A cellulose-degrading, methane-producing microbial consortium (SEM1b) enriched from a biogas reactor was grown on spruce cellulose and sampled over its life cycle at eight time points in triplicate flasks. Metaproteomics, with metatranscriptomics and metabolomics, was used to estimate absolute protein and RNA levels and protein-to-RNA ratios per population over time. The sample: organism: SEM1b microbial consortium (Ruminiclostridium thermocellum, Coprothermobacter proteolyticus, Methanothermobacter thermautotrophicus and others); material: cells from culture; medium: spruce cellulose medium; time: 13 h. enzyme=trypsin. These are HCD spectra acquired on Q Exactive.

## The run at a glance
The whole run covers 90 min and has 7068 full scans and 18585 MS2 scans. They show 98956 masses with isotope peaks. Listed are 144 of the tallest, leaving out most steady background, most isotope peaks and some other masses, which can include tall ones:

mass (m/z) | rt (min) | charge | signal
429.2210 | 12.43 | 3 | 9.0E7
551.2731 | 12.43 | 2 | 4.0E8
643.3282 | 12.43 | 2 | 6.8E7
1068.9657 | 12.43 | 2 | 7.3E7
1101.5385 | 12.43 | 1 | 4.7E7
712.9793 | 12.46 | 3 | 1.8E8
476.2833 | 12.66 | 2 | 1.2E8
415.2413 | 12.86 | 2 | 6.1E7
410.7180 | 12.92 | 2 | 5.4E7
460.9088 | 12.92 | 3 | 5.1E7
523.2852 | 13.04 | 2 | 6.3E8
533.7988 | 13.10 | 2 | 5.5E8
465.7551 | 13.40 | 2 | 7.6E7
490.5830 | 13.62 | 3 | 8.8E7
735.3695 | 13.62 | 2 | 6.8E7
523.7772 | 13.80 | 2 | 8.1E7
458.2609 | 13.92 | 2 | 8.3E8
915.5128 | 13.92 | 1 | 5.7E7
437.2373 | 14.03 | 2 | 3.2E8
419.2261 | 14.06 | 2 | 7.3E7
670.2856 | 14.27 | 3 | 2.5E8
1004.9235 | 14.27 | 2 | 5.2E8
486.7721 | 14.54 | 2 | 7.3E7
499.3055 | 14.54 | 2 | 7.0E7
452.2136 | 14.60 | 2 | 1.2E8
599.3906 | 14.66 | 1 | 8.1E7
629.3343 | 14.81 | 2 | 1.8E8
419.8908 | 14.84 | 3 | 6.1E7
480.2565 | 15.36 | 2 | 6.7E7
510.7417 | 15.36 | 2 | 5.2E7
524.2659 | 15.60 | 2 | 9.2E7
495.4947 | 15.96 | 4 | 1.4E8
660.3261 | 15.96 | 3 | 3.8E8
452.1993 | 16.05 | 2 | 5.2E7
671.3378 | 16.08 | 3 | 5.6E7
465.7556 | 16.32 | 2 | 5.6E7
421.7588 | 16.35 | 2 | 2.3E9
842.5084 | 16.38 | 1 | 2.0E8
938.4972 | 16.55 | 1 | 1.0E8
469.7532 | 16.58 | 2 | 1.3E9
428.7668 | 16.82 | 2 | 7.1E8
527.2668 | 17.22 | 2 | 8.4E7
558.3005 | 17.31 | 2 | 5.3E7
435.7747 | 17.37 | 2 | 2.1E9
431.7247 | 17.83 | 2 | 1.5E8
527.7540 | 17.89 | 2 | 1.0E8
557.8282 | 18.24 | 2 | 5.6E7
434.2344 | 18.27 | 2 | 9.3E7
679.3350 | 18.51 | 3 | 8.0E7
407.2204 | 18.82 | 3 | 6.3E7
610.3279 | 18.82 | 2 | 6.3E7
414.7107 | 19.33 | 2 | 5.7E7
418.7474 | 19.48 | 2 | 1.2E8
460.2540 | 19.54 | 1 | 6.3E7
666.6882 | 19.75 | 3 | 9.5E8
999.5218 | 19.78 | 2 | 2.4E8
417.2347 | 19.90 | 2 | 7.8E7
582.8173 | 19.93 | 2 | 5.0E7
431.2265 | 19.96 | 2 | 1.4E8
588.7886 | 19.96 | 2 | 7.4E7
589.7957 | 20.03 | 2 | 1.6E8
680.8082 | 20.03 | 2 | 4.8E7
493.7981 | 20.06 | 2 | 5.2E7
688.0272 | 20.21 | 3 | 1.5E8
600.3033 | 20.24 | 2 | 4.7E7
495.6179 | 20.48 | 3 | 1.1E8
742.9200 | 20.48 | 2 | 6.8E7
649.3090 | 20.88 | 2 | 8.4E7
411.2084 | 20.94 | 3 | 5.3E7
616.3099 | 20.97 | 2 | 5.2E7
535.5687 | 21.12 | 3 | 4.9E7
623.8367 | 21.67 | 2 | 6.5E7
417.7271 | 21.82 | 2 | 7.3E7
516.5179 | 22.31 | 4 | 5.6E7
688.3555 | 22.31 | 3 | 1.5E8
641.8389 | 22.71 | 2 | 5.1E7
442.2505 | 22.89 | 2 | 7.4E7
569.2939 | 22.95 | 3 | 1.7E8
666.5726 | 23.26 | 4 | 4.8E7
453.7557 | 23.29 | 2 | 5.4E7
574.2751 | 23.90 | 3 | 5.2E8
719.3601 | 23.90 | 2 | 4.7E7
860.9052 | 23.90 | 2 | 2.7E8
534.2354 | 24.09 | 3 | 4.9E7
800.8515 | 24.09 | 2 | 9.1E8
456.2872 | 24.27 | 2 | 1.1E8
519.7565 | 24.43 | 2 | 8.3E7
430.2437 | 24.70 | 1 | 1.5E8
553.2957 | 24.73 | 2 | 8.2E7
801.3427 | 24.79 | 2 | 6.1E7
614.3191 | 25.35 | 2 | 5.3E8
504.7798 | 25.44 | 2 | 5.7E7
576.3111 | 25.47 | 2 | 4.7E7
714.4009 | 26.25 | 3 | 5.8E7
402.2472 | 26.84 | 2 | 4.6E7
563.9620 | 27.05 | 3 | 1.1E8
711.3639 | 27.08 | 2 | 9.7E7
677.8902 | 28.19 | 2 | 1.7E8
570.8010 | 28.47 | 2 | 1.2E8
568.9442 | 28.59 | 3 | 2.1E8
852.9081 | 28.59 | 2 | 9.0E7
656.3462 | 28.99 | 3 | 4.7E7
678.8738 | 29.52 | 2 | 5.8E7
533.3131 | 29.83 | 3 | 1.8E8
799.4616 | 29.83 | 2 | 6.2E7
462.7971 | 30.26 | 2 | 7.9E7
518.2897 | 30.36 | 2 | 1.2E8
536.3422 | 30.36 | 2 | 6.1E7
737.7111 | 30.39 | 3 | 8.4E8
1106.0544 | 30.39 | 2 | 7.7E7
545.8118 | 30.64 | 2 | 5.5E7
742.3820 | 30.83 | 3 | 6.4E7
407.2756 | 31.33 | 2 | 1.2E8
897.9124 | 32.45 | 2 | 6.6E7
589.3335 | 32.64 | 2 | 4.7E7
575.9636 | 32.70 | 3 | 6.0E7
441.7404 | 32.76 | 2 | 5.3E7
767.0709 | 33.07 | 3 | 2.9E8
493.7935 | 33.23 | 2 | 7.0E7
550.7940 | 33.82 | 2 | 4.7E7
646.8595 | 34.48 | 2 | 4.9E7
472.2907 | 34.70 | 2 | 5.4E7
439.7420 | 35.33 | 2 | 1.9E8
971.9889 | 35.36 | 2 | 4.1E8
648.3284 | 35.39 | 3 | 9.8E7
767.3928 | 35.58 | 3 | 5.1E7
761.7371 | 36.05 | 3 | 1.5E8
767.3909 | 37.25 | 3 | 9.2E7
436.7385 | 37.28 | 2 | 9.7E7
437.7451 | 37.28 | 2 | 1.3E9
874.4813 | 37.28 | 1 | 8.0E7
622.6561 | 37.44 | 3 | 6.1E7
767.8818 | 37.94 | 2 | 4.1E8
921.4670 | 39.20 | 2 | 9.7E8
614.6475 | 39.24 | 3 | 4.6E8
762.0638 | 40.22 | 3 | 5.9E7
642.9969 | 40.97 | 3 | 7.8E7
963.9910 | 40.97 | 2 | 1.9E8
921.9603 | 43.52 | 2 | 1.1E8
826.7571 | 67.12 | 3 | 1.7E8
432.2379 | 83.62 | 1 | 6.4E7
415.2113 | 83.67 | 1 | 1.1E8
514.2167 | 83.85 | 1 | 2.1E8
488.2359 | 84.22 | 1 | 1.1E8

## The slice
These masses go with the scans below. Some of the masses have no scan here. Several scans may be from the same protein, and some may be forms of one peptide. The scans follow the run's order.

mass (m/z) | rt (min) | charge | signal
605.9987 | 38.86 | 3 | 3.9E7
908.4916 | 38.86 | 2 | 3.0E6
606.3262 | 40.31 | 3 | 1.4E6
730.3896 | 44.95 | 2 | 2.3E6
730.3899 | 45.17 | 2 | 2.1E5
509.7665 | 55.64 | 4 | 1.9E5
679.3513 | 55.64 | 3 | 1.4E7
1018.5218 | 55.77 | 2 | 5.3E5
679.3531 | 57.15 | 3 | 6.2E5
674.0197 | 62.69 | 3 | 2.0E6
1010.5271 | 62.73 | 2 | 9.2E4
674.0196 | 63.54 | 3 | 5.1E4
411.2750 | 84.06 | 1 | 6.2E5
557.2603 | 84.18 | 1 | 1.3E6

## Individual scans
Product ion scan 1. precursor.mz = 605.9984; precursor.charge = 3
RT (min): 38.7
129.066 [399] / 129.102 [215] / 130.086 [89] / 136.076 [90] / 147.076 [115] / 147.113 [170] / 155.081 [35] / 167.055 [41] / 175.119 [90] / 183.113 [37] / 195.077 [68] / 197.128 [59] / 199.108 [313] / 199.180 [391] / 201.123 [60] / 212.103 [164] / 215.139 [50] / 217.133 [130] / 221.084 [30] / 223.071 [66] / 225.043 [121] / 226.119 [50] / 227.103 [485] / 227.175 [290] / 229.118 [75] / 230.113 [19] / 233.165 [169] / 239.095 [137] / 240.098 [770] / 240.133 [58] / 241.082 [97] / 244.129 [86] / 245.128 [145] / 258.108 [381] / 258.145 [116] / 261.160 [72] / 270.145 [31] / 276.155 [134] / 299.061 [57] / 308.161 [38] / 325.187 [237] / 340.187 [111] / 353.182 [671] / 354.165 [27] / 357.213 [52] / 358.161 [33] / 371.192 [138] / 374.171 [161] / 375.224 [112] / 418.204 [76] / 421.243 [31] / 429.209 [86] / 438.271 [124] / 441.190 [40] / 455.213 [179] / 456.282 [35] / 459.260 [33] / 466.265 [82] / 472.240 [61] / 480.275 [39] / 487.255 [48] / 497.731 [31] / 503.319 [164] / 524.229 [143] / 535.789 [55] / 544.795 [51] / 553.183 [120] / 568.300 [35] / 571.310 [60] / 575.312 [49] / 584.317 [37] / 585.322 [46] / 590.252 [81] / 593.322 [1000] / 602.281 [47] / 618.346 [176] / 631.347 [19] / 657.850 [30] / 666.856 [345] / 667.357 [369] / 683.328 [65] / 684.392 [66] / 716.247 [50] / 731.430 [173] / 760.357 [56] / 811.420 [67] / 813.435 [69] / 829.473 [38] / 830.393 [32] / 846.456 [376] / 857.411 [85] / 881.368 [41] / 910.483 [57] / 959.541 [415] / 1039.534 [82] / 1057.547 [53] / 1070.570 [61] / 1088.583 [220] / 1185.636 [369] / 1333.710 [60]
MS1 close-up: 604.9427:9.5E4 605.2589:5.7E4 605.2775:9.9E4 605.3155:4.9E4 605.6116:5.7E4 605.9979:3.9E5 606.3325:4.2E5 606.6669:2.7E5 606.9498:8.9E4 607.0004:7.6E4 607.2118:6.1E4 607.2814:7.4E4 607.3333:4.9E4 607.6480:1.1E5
Peak identities: y10++ (593.322) | b2-H2O (240.098) | b3-H2O (353.182) | int PE (227.103) | y8 (959.541) | int LI-CO (199.180) | b2 (258.108) | y7 (846.456) | y11++ 13C (667.357) | y10 (1185.636) | y11++ (666.856) | int PE-CO (199.108) | int LI (227.175) | y9 (1088.583) | y1-H2O (129.102) | int PEID (455.213) | y5 (618.346) | y6 (731.430) | y1 (147.113) | int IF-CO (233.165) | y4 (503.319) | int FPE (374.171) | int FP (245.128) | b3 (371.192) | y2 (276.155) | int FP-CO (217.133) | y2-H2O (258.145) | y3 (375.224) | int PEI (340.187) | b2-NH3 (241.082) | y1-NH3 (130.086) | int DK (244.129) | b4-H2O (466.265) | int ID (229.118) | int IF (261.160) | int PEIDID (683.328) | int DIDK (472.240) | y9-H2O (1070.570) | int ID-CO (201.123) | y9-H2O++ (535.789) | y3-H2O (357.213) | y9++ (544.795) | int IFPE (487.255) | y8++ (480.275) | y10-H2O++ (584.317) | int IDKV (456.282) | int PEIDI (568.300) | int EID (358.161) | y11-H2O++ (657.850) | b3-NH3 (354.165) | a2 (230.113) | b5 (631.347)
Likeliest peptide: EQLIFPEIDIDKVEK
How sure: 0.99
Close rivals: none close
Source protein: Large ribosomal subunit protein uL5 (rplE, L7VVJ5, Thermoclostridium stercorarium)

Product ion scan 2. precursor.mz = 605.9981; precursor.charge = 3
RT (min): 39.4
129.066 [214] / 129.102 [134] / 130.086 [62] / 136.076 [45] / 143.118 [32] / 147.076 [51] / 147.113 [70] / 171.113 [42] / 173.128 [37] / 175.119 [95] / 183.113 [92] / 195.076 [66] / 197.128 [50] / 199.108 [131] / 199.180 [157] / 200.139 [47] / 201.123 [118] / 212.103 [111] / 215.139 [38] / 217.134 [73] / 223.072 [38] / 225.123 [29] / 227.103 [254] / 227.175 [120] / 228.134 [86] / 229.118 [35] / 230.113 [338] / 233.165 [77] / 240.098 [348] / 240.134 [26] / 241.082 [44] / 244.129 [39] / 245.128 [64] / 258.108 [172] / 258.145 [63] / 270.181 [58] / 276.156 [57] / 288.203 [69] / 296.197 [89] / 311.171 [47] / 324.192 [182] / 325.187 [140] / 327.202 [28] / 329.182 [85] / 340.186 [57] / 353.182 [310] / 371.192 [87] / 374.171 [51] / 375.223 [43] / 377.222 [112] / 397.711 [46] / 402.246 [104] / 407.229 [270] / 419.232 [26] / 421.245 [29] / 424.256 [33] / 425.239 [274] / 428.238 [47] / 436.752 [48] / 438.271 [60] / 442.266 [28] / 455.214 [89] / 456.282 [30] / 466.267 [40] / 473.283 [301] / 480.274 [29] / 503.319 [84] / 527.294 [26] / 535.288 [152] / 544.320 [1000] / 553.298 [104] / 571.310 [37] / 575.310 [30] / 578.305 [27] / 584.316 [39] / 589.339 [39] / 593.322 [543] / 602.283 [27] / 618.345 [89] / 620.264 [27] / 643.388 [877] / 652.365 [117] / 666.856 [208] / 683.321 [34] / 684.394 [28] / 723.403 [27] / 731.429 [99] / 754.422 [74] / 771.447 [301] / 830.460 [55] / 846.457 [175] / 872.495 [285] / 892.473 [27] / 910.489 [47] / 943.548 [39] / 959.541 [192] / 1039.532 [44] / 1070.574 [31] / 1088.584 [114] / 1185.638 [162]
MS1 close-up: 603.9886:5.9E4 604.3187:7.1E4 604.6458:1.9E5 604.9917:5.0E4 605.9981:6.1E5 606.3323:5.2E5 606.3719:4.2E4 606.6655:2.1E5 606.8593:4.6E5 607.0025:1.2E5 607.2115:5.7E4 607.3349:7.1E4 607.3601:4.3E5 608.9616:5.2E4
The same precursor as scan 1. Shared peaks include that scan's y6, y7, y8, y8++, y9, y10, y10++ and y11++.
Peak identities: y10++ (593.322) | b2-H2O (240.098) | a2 (230.113) | b3-H2O (353.182) | y11++ (666.856) | y8 (959.541) | y7 (846.457) | b2 (258.108) | y10 (1185.638) | y1-H2O (129.102) | y9 (1088.584) | y6 (731.429) | y5 (618.345) | int PEID (455.214) | b3 (371.192) | y4 (503.319) | y1 (147.113) | y2-H2O (258.145) | y1-NH3 (130.086) | int PEI (340.186) | y2 (276.156) | int FPE (374.171) | b2-NH3 (241.082) | y3 (375.223) | b4-H2O (466.267) | y10-H2O++ (584.316) | int PEIDID (683.321) | y9-H2O (1070.574) | int IDKV (456.282) | y8++ (480.274) | y12++ (723.403)
Likeliest peptide: EQLIFPEIDIDKVEK
How sure: 0.99
Close rivals: none close
Source protein: Large ribosomal subunit protein uL5 (rplE, L7VVJ5, Thermoclostridium stercorarium)
Probable second peptide in the scan: QLVTQVAANIR, charge 2, m/z 606.86; its peaks: y1 (175.119) | y2 (288.203) | y3 (402.246) | b4 (442.266) | y4 (473.283) | y5 (544.320) | y6 (643.388) | y7 (771.447) | y8 (872.495)

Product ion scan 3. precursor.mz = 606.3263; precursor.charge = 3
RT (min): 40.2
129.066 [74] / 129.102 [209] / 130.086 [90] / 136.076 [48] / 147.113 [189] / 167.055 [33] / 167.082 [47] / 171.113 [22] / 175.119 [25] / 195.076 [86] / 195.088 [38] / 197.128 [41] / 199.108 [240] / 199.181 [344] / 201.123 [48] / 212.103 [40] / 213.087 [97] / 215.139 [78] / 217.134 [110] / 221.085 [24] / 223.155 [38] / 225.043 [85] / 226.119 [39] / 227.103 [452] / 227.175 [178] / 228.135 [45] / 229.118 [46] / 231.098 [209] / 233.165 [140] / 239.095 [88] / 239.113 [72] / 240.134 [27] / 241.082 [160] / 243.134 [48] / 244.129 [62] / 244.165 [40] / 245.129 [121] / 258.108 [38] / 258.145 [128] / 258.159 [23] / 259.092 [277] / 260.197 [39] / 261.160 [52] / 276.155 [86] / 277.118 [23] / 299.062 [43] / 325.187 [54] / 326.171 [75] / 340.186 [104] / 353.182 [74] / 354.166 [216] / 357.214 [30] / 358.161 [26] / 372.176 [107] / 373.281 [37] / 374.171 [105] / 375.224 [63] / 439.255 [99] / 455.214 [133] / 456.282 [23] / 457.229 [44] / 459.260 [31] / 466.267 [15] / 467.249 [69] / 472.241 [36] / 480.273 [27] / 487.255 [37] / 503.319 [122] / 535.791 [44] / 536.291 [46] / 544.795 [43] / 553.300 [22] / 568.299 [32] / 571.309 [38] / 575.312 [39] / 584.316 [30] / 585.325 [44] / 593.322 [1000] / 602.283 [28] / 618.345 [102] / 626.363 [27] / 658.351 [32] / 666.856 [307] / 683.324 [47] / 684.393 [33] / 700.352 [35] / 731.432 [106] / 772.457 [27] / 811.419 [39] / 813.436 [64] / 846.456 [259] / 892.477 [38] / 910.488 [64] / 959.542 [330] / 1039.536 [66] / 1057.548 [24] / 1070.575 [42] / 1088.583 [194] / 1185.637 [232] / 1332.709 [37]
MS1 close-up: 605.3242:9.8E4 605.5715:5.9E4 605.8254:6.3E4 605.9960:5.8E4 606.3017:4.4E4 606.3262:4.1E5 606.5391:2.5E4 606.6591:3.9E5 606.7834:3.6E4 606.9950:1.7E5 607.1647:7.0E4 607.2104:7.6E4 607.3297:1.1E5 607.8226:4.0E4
Against scan 1, this peptide measures about 0.98 Da heavier. Recurring here: scan 1's y7, y8, y8++, y9, y9++, y10, y10++ and y11++. Moved by the same mass: that scan's b2 to 259.092, b3 to 372.176.
Peak identities: y10++ (593.322) | int PE (227.103) | int LI-CO (199.181) | y8 (959.542) | y11++ (666.856) | b2 (259.092) | y7 (846.456) | int PE-CO (199.108) | y10 (1185.637) | b3-H2O (354.166) | y1-H2O (129.102) | a2 (231.098) | y9 (1088.583) | y1 (147.113) | int LI (227.175) | b2-H2O (241.082) | int IF-CO (233.165) | int PEID (455.214) | y2-H2O (258.145) | y4 (503.319) | int FP (245.129) | int FP-CO (217.134) | b3 (372.176) | y6 (731.432) | int FPE (374.171) | int PEI (340.186) | y5 (618.345) | y1-NH3 (130.086) | y2 (276.155) | int Q[Deamidated]L-CO (215.139) | b4-H2O (467.249) | y3 (375.224) | int DK (244.129) | int IF (261.160) | int Q[Deamidated]L (243.134) | int ID-CO (201.123) | int PEIDID (683.324) | y9-H2O++ 13C (536.291) | int ID (229.118) | y9-H2O++ (535.791) | int IDID (457.229) | y9++ (544.795) | y9-H2O (1070.575) | int IFPE (487.255) | y11 (1332.709) | int DIDK (472.241) | int PEIDI (568.299) | y10-H2O++ (584.316) | y3-H2O (357.214) | y8++ (480.273) | int EID (358.161) | int IDKV (456.282)
Likeliest peptide: EQ[Deamidated]LIFPEIDIDKVEK
How sure: 0.98
Close rivals: none close
Source protein: Large ribosomal subunit protein uL5 (rplE, L7VVJ5, Thermoclostridium stercorarium)

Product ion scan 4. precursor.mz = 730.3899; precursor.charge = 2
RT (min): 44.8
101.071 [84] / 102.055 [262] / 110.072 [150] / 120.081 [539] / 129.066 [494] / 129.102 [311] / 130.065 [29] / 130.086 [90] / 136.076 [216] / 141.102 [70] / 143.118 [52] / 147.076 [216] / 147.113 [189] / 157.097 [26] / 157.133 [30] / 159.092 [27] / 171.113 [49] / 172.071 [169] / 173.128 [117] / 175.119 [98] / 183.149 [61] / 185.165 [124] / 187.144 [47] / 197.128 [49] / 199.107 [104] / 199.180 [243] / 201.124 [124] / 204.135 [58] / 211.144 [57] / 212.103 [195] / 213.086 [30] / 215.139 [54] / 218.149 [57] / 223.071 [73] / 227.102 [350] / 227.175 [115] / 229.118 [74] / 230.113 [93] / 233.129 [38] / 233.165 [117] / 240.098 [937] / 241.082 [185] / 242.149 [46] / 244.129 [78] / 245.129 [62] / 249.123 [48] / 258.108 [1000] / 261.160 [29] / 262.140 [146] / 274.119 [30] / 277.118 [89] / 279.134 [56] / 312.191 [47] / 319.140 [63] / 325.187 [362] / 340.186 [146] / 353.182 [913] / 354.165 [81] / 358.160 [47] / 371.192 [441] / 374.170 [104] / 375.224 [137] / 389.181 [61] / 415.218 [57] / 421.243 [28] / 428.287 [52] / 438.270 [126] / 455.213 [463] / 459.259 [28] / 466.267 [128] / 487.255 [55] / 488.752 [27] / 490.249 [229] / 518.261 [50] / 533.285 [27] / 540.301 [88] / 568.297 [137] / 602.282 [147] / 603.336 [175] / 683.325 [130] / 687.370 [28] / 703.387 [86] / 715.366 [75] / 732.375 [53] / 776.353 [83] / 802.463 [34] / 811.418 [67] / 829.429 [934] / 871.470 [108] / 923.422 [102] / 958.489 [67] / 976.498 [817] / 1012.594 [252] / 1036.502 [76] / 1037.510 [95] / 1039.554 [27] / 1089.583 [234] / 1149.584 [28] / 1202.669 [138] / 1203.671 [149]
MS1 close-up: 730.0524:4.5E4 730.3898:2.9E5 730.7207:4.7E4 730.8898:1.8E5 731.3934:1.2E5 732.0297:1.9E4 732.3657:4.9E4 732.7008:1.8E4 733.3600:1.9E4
Relative to scan 2, the neutral mass is about 356.21 Da lighter. Recurring here: that scan's b2, b3 and y1. Shifted by that mass: scan 2's y5 to 262.140 (y2 here), y6 to 375.224 (y3 here), y7 to 490.249 (y4 here), y8 to 603.336 (y5 here), y9 to 732.375 (y6 here).
Peak identities: b2 (258.108) | b2-H2O (240.098) | y7 (829.429) | b3-H2O (353.182) | y8 (976.498) | imm F (120.081) | int PEID (455.213) | b3 (371.192) | int PE (227.102) | y1-H2O (129.102) | a1 (102.055) | int LI-CO (199.180) | y9 (1089.583) | y4 (490.249) | y1 (147.113) | b2-NH3 (241.082) | y5 (603.336) | y10 13C (1203.671) | y2 (262.140) | int PEI (340.186) | y10 (1202.669) | y3 (375.224) | int PEIDI (568.297) | int PEIDID (683.325) | b4-H2O (466.267) | int ID-CO (201.124) | int IF-CO (233.165) | int LI (227.175) | int PE-CO (199.107) | int FPE (374.170) | a2 (230.113) | y1-NH3 (130.086) | imm Q (101.071) | b3-NH3 (354.165) | y2-H2O (244.129) | int ID (229.118) | y7-H2O (811.418) | y8-H2O (958.489) | int FP (245.129) | y7++ (415.218) | int IFPE (487.255) | y6 (732.375) | int EID (358.160) | int QL (242.149) | int IF (261.160) | y8++ (488.752)
Likeliest peptide: EQLIFPEIDIDK
How sure: 0.99
Close rivals: none close
Source protein: Large ribosomal subunit protein uL5 (rplE, L7VVJ5, Thermoclostridium stercorarium)

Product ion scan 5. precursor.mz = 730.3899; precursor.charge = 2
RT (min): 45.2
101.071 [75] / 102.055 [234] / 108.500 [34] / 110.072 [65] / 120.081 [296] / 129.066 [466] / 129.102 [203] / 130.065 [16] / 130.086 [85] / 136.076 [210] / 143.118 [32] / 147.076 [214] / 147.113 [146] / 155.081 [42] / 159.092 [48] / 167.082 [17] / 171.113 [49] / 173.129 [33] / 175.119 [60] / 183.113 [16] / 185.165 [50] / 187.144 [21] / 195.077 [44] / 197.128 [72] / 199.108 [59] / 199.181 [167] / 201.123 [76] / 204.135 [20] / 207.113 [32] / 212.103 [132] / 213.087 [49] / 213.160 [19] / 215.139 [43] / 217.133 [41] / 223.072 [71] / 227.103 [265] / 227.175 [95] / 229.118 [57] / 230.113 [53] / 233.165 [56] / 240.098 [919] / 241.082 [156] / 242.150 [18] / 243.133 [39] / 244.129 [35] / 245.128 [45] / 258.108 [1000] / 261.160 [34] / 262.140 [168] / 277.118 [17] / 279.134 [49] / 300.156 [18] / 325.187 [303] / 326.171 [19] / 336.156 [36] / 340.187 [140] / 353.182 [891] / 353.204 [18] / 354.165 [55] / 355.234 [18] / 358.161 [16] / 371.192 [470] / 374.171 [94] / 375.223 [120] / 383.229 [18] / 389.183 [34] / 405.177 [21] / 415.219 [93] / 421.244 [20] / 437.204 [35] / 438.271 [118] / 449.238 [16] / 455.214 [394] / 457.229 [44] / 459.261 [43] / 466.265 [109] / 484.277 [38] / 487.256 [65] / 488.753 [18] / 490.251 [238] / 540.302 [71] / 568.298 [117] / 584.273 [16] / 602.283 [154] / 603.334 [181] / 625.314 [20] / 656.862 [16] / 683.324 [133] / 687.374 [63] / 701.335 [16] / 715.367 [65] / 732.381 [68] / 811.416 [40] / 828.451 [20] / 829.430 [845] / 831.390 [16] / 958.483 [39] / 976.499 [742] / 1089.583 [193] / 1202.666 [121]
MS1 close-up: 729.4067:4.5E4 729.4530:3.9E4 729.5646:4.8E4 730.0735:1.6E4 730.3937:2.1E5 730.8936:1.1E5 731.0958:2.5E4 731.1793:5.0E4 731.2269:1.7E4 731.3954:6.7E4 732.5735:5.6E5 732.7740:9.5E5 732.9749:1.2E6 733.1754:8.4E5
The same precursor as scan 4 and at about the same time. Shared peaks include scan 4's y5, y6, y7, y7++, y8, y8++, y9 and y10.
Peak identities: b2 (258.108) | b2-H2O (240.098) | b3-H2O (353.182) | y7 (829.430) | y8 (976.499) | b3 (371.192) | int PEID (455.214) | imm F (120.081) | int PE (227.103) | y4 (490.251) | a1 (102.055) | y1-H2O (129.102) | y9 (1089.583) | y5 (603.334) | y2 (262.140) | int LI-CO (199.181) | b2-NH3 (241.082) | y1 (147.113) | int PEI (340.187) | int PEIDID (683.324) | y10 (1202.666) | y3 (375.223) | int PEIDI (568.298) | b4-H2O (466.265) | int LI (227.175) | int FPE (374.171) | y7++ (415.219) | y1-NH3 (130.086) | int ID-CO (201.123) | imm Q (101.071) | y6 (732.381) | int IFPE (487.256) | int PE-CO (199.108) | int ID (229.118) | int IF-CO (233.165) | b3-NH3 (354.165) | a2 (230.113) | int FP (245.128) | int IDID (457.229) | int EI-CO (215.139) | int FP-CO (217.133) | y7-H2O (811.416) | y8-H2O (958.483) | int EI (243.133) | b4 (484.277) | y2-H2O (244.129) | int IF (261.160) | y8++ (488.753) | int QLI (355.234) | int QL (242.150) | int EID (358.161) | y11-H2O++ (656.862)
Likeliest peptide: EQLIFPEIDIDK
How sure: 0.99
Close rivals: none close
Source protein: Large ribosomal subunit protein uL5 (rplE, L7VVJ5, Thermoclostridium stercorarium)

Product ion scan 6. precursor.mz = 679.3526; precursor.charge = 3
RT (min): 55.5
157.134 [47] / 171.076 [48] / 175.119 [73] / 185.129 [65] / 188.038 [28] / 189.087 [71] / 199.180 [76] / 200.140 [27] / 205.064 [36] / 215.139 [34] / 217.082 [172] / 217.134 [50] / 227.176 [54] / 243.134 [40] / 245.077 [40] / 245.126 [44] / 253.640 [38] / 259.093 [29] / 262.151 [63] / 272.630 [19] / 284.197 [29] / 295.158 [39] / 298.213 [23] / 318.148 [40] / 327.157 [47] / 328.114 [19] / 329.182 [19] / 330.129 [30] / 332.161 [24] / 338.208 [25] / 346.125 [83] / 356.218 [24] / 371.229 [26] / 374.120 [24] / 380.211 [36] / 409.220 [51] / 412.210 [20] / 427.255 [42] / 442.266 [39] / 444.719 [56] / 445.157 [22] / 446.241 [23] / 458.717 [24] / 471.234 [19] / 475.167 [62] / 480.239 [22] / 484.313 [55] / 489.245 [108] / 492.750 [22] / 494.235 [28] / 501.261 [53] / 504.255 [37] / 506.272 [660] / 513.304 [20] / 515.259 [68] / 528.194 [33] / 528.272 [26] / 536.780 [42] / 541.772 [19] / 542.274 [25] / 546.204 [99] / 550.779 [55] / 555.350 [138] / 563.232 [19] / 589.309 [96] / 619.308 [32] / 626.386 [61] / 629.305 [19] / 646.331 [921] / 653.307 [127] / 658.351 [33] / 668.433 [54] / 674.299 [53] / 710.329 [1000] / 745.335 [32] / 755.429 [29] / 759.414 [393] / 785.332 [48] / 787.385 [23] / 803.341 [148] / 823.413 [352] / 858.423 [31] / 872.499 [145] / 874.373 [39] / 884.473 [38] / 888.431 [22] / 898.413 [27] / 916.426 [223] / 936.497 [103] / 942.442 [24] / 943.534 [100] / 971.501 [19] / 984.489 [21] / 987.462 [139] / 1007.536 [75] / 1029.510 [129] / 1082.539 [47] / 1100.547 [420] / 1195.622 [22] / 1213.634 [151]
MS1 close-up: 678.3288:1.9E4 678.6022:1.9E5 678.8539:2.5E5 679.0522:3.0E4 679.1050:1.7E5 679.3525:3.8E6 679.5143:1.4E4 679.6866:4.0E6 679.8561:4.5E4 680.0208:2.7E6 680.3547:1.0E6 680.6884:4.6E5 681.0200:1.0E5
Peak identities: y6 (710.329) | y6-CH4SO (646.331) | y4 (506.272) | b10 (1100.547) | y7-CH4SO (759.414) | y7 (823.413) | b8 (916.426) | b2 (217.082) | b11 (1213.634) | b7 (803.341) | y8-CH4SO (872.499) | b9 (1029.510) | y5 (653.307) | y4-NH3 (489.245) | y8 (936.497) | y9-CH4SO (943.534) | b5 (546.204) | y5-CH4SO (589.309) | b3 (346.125) | int LL-CO (199.180) | y9 (1007.536) | y1 (175.119) | a2 (189.087) | b9++ (515.259) | int LA (185.129) | y2 (262.151) | b4 (475.167) | b10++ (550.779) | int KELL (484.313) | int LL (227.176) | b6 (674.299) | y3 (409.220) | b7-H2O (785.332) | b10-H2O (1082.539) | int LA-CO (157.134) | y5++ (327.157) | y2-NH3 (245.126) | int ELLA (427.255) | int DE (245.077) | int EL (243.134) | int LGM[Oxidation] (318.148) | int AKEL (442.266) | y5-CH4SO++ (295.158) | y4++ (253.640) | int GM[Oxidation] (205.064) | y7-CH4SO++ (380.211) | int EL-CO (215.139) | b5-H2O (528.194) | int EEA (330.129) | int LLG (284.197) | int EE (259.093) | int AK (200.140) | b8-H2O (898.413) | int KEL (371.229) | int ELL-H2O (338.208) | b10-H2O++ 13C (542.274) | int PFS (332.161) | int DEE (374.120) | b8++ (458.717) | int ELL (356.218) | int LLA (298.213) | a8 (888.431) | b11-H2O (1195.622) | int DEEA (445.157) | y7++ (412.210) | int EAK (329.182) | b3-H2O (328.114) | b10-H2O++ (541.772)
Likeliest peptide: TDEEAKELLALLGM[Oxidation]PFSR
How sure: 0.99
Close rivals: none close
Source protein: Large ribosomal subunit protein uL5 (rplE, L7VVJ5, Thermoclostridium stercorarium)

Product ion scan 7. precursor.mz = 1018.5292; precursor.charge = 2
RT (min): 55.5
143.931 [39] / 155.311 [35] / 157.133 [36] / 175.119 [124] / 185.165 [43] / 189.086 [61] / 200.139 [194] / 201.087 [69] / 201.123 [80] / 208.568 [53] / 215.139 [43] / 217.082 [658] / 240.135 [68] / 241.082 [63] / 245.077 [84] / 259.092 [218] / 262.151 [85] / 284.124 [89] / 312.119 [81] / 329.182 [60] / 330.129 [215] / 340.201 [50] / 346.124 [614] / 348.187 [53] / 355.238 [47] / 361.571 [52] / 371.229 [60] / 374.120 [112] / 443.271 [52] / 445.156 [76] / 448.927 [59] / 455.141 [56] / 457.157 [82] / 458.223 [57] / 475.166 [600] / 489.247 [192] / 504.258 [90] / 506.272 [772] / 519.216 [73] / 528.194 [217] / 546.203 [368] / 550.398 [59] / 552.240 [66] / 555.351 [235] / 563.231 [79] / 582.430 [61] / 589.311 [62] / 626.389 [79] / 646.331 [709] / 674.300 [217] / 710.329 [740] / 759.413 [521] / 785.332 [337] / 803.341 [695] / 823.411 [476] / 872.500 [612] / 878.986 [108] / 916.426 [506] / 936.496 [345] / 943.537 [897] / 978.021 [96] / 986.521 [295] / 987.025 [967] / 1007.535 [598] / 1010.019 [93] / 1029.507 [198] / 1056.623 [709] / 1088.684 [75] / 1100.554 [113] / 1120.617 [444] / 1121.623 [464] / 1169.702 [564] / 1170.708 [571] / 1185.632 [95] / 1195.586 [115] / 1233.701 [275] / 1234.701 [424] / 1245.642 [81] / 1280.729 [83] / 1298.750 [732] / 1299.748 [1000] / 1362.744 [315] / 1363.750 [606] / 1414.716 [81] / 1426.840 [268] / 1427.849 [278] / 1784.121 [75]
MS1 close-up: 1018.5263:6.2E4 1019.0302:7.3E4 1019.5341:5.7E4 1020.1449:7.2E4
The same neutral mass as scan 6, at another charge and at about the same time. The peaks in common include that scan's b10, y1, y2, y4, y6, y7, y8 and y9.
Peak identities: y12-CH4SO 13C (1299.748) | y9-CH4SO (943.537) | y4 (506.272) | y6 (710.329) | y12-CH4SO (1298.750) | y6-CH4SO (646.331) | y10-CH4SO (1056.623) | b7 (803.341) | b2 (217.082) | b3 (346.124) | y8-CH4SO (872.500) | b4 (475.166) | y9 (1007.535) | y11-CH4SO 13C (1170.708) | y11-CH4SO (1169.702) | y7-CH4SO (759.413) | b8 (916.426) | y7 (823.411) | y10 13C (1121.623) | y10 (1120.617) | b5 (546.203) | y8 (936.496) | b7-H2O (785.332) | y12 (1362.744) | precursor-CH4SO++ (986.521) | y13-CH4SO 13C (1427.849) | y11 (1233.701) | y13-CH4SO (1426.840) | int EE (259.092) | b6 (674.300) | b5-H2O (528.194) | int EEA (330.129) | b9 (1029.507) | int AK (200.139) | y4-NH3 (489.247) | y1 (175.119) | b10 (1100.554) | int DEE (374.120) | y2 (262.151) | int DE (245.077) | b4-H2O (457.157) | int EEA-H2O (312.119) | int DEEA (445.156) | int EA (201.087) | int EE-H2O (241.082) | y5-CH4SO (589.311) | a2 (189.086) | int KEL (371.229) | int EAK (329.182) | int EEAK (458.223)
Likeliest peptide: TDEEAKELLALLGM[Oxidation]PFSR
How sure: 0.90
Close rivals: none close
Source protein: Large ribosomal subunit protein uL5 (rplE, L7VVJ5, Thermoclostridium stercorarium)

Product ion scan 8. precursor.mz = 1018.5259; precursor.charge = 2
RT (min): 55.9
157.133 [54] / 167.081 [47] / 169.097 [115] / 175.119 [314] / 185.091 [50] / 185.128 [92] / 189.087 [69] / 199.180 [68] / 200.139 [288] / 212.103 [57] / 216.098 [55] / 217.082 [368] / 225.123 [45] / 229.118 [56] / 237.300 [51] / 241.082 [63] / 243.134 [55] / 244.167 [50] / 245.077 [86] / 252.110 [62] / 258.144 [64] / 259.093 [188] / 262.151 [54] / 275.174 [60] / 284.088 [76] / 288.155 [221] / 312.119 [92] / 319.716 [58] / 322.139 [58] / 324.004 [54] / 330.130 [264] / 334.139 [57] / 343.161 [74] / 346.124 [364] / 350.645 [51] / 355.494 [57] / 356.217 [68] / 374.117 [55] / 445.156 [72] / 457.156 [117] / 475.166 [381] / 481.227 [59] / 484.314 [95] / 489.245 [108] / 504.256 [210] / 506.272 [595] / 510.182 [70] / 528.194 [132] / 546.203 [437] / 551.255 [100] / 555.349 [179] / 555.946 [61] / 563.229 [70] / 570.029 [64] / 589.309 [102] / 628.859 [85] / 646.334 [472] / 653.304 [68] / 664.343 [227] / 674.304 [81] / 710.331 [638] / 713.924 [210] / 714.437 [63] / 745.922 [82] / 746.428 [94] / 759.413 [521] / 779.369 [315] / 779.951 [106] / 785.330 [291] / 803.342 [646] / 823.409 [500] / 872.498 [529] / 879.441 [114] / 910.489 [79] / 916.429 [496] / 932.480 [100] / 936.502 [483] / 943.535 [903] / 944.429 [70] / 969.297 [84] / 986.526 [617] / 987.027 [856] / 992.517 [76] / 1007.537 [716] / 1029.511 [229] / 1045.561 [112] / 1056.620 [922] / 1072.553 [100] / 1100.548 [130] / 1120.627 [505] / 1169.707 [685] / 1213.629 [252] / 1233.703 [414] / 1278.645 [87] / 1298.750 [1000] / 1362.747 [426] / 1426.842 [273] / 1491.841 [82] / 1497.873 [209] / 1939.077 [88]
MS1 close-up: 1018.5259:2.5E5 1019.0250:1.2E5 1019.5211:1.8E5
Same neutral mass as scan 6, at another charge and at about the same time. Shared peaks include scan 6's y1, y2, y4, y5, y6, y7, y8 and y9.
Peak identities: y12-CH4SO (1298.750) | y10-CH4SO (1056.620) | y9-CH4SO (943.535) | precursor-CH4SO++ 13C (987.027) | y9 (1007.537) | y11-CH4SO (1169.707) | b7 (803.342) | y6 (710.331) | precursor-CH4SO++ (986.526) | y4 (506.272) | y8-CH4SO (872.498) | y7-CH4SO (759.413) | y10 (1120.627) | y7 (823.409) | b8 (916.429) | y8 (936.502) | y6-CH4SO (646.334) | b5 (546.203) | y12 (1362.747) | y11 (1233.703) | b4 (475.166) | b2 (217.082) | b3 (346.124) | y1 (175.119) | b7-H2O (785.330) | int AK (200.139) | y13-CH4SO (1426.842) | int EEA (330.130) | b11 (1213.629) | b9 (1029.511) | y13-CH4SO++ (713.924) | y14-CH4SO (1497.873) | int EE (259.093) | b5-H2O (528.194) | b10 (1100.548) | b4-H2O (457.156) | b16-NH3++ (879.441) | y4-NH3 (489.245) | y5-CH4SO (589.309) | a10 (1072.553) | int KELL (484.314) | y13++ 13C (746.428) | int EEA-H2O (312.119) | int LA (185.128) | int DE (245.077) | y13++ (745.922) | b6 (674.304) | y16++ (910.489) | int DEEA (445.156) | a2 (189.087) | y5 (653.304) | int ELL (356.217) | int KE (258.144) | int EE-H2O (241.082) | int EL (243.134) | int DEE (374.117) | int LA-CO (157.133) | y2 (262.151) | int EL-H2O (225.123)
Likeliest peptide: TDEEAKELLALLGM[Oxidation]PFSR
How sure: 0.99
Close rivals: none close
Source protein: Large ribosomal subunit protein uL5 (rplE, L7VVJ5, Thermoclostridium stercorarium)

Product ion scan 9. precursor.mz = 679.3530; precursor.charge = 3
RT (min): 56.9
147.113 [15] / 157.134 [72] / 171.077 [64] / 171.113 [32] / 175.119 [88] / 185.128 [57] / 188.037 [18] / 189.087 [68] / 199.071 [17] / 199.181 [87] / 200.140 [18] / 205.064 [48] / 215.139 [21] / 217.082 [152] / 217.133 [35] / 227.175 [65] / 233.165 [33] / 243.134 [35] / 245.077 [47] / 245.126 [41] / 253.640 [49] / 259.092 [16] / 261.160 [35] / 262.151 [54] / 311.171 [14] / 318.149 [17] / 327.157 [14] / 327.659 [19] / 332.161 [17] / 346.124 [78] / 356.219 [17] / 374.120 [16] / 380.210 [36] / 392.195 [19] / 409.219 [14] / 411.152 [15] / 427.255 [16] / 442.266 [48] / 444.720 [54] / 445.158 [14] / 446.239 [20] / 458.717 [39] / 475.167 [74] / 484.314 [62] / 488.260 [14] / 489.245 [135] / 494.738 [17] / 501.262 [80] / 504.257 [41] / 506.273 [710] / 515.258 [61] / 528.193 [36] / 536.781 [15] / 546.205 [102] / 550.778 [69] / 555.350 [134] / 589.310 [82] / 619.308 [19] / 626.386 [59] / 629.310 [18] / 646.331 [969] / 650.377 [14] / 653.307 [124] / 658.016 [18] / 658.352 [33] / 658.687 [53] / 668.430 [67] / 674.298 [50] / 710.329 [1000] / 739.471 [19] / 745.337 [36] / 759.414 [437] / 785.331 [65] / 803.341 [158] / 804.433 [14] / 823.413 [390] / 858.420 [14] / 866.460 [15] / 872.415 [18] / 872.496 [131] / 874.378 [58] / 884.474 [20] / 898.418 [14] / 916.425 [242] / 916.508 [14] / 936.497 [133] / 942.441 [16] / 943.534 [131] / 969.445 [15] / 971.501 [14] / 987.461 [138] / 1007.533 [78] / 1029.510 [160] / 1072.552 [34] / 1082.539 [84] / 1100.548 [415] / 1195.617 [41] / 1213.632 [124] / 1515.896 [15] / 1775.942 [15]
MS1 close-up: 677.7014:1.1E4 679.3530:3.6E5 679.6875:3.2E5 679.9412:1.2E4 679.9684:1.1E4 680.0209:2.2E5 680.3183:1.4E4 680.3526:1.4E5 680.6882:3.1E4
The same neutral mass as scan 8, in a different charge state. Recurring here: that scan's y1, y2, y4, y5, y6, y7, y8 and y9.
Peak identities: y6 (710.329) | y6-CH4SO (646.331) | y4 (506.273) | y7-CH4SO (759.414) | b10 (1100.548) | y7 (823.413) | b8 (916.425) | b9 (1029.510) | b7 (803.341) | b2 (217.082) | y4-NH3 (489.245) | y8 (936.497) | y8-CH4SO (872.496) | y9-CH4SO (943.534) | b11 (1213.632) | y5 (653.307) | b5 (546.205) | y1 (175.119) | int LL-CO (199.181) | b10-H2O (1082.539) | y5-CH4SO (589.310) | b3 (346.124) | y9 (1007.533) | b4 (475.167) | int LA-CO (157.134) | b10++ (550.778) | a2 (189.087) | int LL (227.175) | b7-H2O (785.331) | int KELL (484.314) | b9++ (515.258) | int LA (185.128) | y2 (262.151) | precursor-CH4SO+++ 13C2 (658.687) | b6 (674.298) | y4++ (253.640) | int GM[Oxidation] (205.064) | int AKEL (442.266) | int DE (245.077) | y2-NH3 (245.126) | b11-H2O (1195.617) | b8++ (458.717) | b5-H2O (528.193) | int EL (243.134) | a10 (1072.552) | precursor-CH4SO+++ 13C (658.352) | int LG (171.113) | int EL-CO (215.139) | y3-NH3 (392.195) | precursor-CH4SO+++ (658.016) | int AK (200.140) | int ELL (356.219) | int PFS (332.161) | b2-H2O (199.071) | y5-H2O++ (318.149) | int DEE (374.120) | int EE (259.092) | int ELLA (427.255) | y3 (409.219) | y4-H2O (488.260) | int DEEA (445.158) | y5++ (327.157) | b8-H2O (898.418)
Likeliest peptide: TDEEAKELLALLGM[Oxidation]PFSR
How sure: 0.99
Close rivals: none close
Source protein: Large ribosomal subunit protein uL5 (rplE, L7VVJ5, Thermoclostridium stercorarium)

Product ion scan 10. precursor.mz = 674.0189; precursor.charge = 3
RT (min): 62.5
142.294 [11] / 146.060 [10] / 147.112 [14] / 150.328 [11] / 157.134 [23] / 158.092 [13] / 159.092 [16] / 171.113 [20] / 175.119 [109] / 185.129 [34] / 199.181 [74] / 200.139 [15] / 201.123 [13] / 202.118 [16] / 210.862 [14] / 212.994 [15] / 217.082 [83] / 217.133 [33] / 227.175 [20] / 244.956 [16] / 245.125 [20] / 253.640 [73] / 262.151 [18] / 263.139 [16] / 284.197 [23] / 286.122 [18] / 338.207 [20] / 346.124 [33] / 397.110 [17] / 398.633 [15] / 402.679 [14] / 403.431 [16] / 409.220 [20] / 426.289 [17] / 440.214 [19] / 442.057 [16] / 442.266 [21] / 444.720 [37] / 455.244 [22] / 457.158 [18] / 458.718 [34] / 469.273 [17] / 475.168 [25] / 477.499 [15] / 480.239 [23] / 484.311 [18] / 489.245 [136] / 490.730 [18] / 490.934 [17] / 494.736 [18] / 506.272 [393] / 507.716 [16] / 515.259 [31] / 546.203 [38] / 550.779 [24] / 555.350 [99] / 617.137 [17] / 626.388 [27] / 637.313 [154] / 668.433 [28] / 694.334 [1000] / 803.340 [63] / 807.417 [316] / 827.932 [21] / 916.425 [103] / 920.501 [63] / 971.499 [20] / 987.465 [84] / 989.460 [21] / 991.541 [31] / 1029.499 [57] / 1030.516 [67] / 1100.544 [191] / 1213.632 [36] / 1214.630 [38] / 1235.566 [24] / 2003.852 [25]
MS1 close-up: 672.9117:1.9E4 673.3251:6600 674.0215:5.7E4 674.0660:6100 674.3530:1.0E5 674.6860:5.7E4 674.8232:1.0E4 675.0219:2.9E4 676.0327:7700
Against scan 6, the neutral mass is about 16.00 Da lighter. The peaks in common include scan 6's b10, b10++, b11, y1, y2, y3, y4 and y4++. Moved by the same mass: scan 6's y5 to 637.313, y6 to 694.334, y7 to 807.417, y8 to 920.501, y9 to 991.541.
Peak identities: y6 (694.334) | y4 (506.272) | y7 (807.417) | b10 (1100.544) | y5 (637.313) | y4-NH3 (489.245) | y1 (175.119) | b8 (916.425) | b2 (217.082) | int LL-CO (199.181) | y4++ (253.640) | b7 (803.340) | y8 (920.501) | b5 (546.203) | b11 13C (1214.630) | b11 (1213.632) | int LA (185.129) | b8++ (458.718) | b3 (346.124) | b9++ (515.259) | y9 (991.541) | b4 (475.168) | b10++ (550.779) | int LLG (284.197) | int LA-CO (157.134) | int AKEL (442.266) | y3 (409.220) | y2-NH3 (245.125) | int LL (227.175) | int LG (171.113) | int GMP (286.122) | y2 (262.151) | b4-H2O (457.158) | int KELL (484.311) | int AK (200.139) | y1-NH3 (158.092)
Likeliest peptide: TDEEAKELLALLGMPFSR
How sure: 0.99
Close rivals: none close
Source protein: Large ribosomal subunit protein uL5 (rplE, L7VVJ5, Thermoclostridium stercorarium)

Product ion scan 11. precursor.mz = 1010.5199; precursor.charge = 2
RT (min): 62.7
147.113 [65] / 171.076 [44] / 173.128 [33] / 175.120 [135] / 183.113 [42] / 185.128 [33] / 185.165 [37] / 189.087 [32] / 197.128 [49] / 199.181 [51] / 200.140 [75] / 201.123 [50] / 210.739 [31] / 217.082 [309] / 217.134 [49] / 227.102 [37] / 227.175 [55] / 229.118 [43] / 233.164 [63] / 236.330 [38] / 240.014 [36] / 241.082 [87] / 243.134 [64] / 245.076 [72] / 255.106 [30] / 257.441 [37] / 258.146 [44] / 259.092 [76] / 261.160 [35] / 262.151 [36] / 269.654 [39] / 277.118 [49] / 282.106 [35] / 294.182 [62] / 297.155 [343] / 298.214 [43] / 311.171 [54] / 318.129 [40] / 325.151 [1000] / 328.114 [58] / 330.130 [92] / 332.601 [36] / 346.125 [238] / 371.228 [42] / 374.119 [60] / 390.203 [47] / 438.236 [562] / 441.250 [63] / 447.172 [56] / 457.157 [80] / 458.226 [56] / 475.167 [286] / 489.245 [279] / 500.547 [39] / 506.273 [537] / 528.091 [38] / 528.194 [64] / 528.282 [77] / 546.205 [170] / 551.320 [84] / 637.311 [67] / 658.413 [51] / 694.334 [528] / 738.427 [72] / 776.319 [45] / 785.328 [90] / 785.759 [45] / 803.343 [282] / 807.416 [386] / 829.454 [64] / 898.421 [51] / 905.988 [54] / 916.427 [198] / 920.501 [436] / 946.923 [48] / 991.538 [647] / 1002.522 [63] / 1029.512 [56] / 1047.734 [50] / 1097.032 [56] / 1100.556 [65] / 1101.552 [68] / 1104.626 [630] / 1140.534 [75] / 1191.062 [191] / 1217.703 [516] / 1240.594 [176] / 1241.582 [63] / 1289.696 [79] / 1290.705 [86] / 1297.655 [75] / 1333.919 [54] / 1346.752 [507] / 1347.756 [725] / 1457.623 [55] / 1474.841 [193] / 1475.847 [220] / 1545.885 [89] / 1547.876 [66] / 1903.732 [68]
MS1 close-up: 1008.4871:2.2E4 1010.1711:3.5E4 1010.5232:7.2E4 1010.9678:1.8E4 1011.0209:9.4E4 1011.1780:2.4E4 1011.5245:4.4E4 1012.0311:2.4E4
Same neutral mass as scan 10, in a different charge state and at about the same time. Recurring here: scan 10's y1, y2, y4, y5, y6, y7, y8 and y9.
Peak identities: y12 13C (1347.756) | y9 (991.538) | y10 (1104.626) | y4 (506.273) | y6 (694.334) | y11 (1217.703) | y12 (1346.752) | y8 (920.501) | y7 (807.416) | b2 (217.082) | b4 (475.167) | b7 (803.343) | y4-NH3 (489.245) | b3 (346.125) | y13 13C (1475.847) | b8 (916.427) | y13 (1474.841) | b5 (546.205) | y1 (175.120) | int EEA (330.130) | b7-H2O (785.328) | y14 (1545.885) | int EE-H2O (241.082) | b4-H2O (457.157) | int EE (259.092) | int AK (200.140) | int DE (245.076) | b10 13C (1101.552) | y5 (637.311) | b10 (1100.556) | b5-H2O (528.194) | int EL (243.134) | y15-NH3++ (829.454) | int DEE (374.119) | b3-H2O (328.114) | b9 (1029.512) | int EEAK (458.226) | a4 (447.172) | int LL (227.175) | int LL-CO (199.181) | b8-H2O (898.421) | int KE (258.146) | int LLA (298.214) | int KEL (371.228) | a3 (318.129) | y2 (262.151) | int LA (185.128) | a2 (189.087)
Likeliest peptide: TDEEAKELLALLGMPFSR
How sure: 0.90
Close rivals: none close
Source protein: Large ribosomal subunit protein uL5 (rplE, L7VVJ5, Thermoclostridium stercorarium)

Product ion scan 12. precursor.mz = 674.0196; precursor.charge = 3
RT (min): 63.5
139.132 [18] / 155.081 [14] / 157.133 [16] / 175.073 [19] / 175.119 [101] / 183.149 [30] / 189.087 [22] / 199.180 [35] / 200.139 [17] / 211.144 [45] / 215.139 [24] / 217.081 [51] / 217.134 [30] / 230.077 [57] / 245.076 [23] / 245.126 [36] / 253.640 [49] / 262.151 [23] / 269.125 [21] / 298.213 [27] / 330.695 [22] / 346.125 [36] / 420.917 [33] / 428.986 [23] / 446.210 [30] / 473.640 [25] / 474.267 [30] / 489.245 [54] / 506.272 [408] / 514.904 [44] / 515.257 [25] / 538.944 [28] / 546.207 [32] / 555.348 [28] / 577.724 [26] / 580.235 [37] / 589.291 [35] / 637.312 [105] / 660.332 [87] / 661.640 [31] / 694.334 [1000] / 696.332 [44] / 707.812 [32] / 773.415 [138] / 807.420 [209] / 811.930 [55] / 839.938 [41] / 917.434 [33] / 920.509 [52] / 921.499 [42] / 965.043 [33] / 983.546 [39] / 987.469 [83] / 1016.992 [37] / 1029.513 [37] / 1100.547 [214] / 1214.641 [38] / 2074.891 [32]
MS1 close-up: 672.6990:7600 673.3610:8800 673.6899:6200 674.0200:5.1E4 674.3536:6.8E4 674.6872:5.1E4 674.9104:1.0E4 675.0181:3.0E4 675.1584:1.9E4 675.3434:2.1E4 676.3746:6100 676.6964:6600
The same precursor as scan 10. The peaks in common include that scan's y1, y2, y4, y4++, y5, y6, y7 and y8.
Peak identities: y6 (694.334) | y4 (506.272) | b10 (1100.547) | y7 (807.420) | y5 (637.312) | y1 (175.119) | y4-NH3 (489.245) | y8 (920.509) | b2 (217.081) | y4++ (253.640) | b9 (1029.513) | y2-NH3 (245.126) | b3 (346.125) | b5 (546.207) | int LLA (298.213) | b9++ (515.257) | int DE (245.076) | y2 (262.151) | a2 (189.087) | int AK (200.139)
Likeliest peptide: TDEEAKELLALLGMPFSR
How sure: 0.99
Close rivals: none close
Source protein: Large ribosomal subunit protein uL5 (rplE, L7VVJ5, Thermoclostridium stercorarium)

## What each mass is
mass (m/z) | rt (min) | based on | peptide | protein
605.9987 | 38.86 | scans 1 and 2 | EQLIFPEIDIDKVEK | rplE
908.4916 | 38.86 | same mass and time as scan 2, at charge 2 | EQLIFPEIDIDKVEK | rplE
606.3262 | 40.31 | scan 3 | EQ[Deamidated]LIFPEIDIDKVEK | rplE
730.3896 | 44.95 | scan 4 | EQLIFPEIDIDK | rplE
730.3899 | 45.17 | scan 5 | EQLIFPEIDIDK | rplE
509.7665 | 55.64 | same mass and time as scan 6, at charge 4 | TDEEAKELLALLGM[Oxidation]PFSR | rplE
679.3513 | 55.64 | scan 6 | TDEEAKELLALLGM[Oxidation]PFSR | rplE
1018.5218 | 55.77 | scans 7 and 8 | TDEEAKELLALLGM[Oxidation]PFSR | rplE
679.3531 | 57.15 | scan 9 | TDEEAKELLALLGM[Oxidation]PFSR | rplE
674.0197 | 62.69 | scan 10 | TDEEAKELLALLGMPFSR | rplE
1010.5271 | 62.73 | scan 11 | TDEEAKELLALLGMPFSR | rplE
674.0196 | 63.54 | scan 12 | TDEEAKELLALLGMPFSR | rplE
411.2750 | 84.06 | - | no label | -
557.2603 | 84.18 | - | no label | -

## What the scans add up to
- Scans 1, 2, 3, 4, 5, 6, 7, 8, 9, 10, 11 and 12: 3 peptides of Large ribosomal subunit protein uL5 (rplE, L7VVJ5, Thermoclostridium stercorarium). These scans cover residues 134-148 and 162-179 of its 179 residues.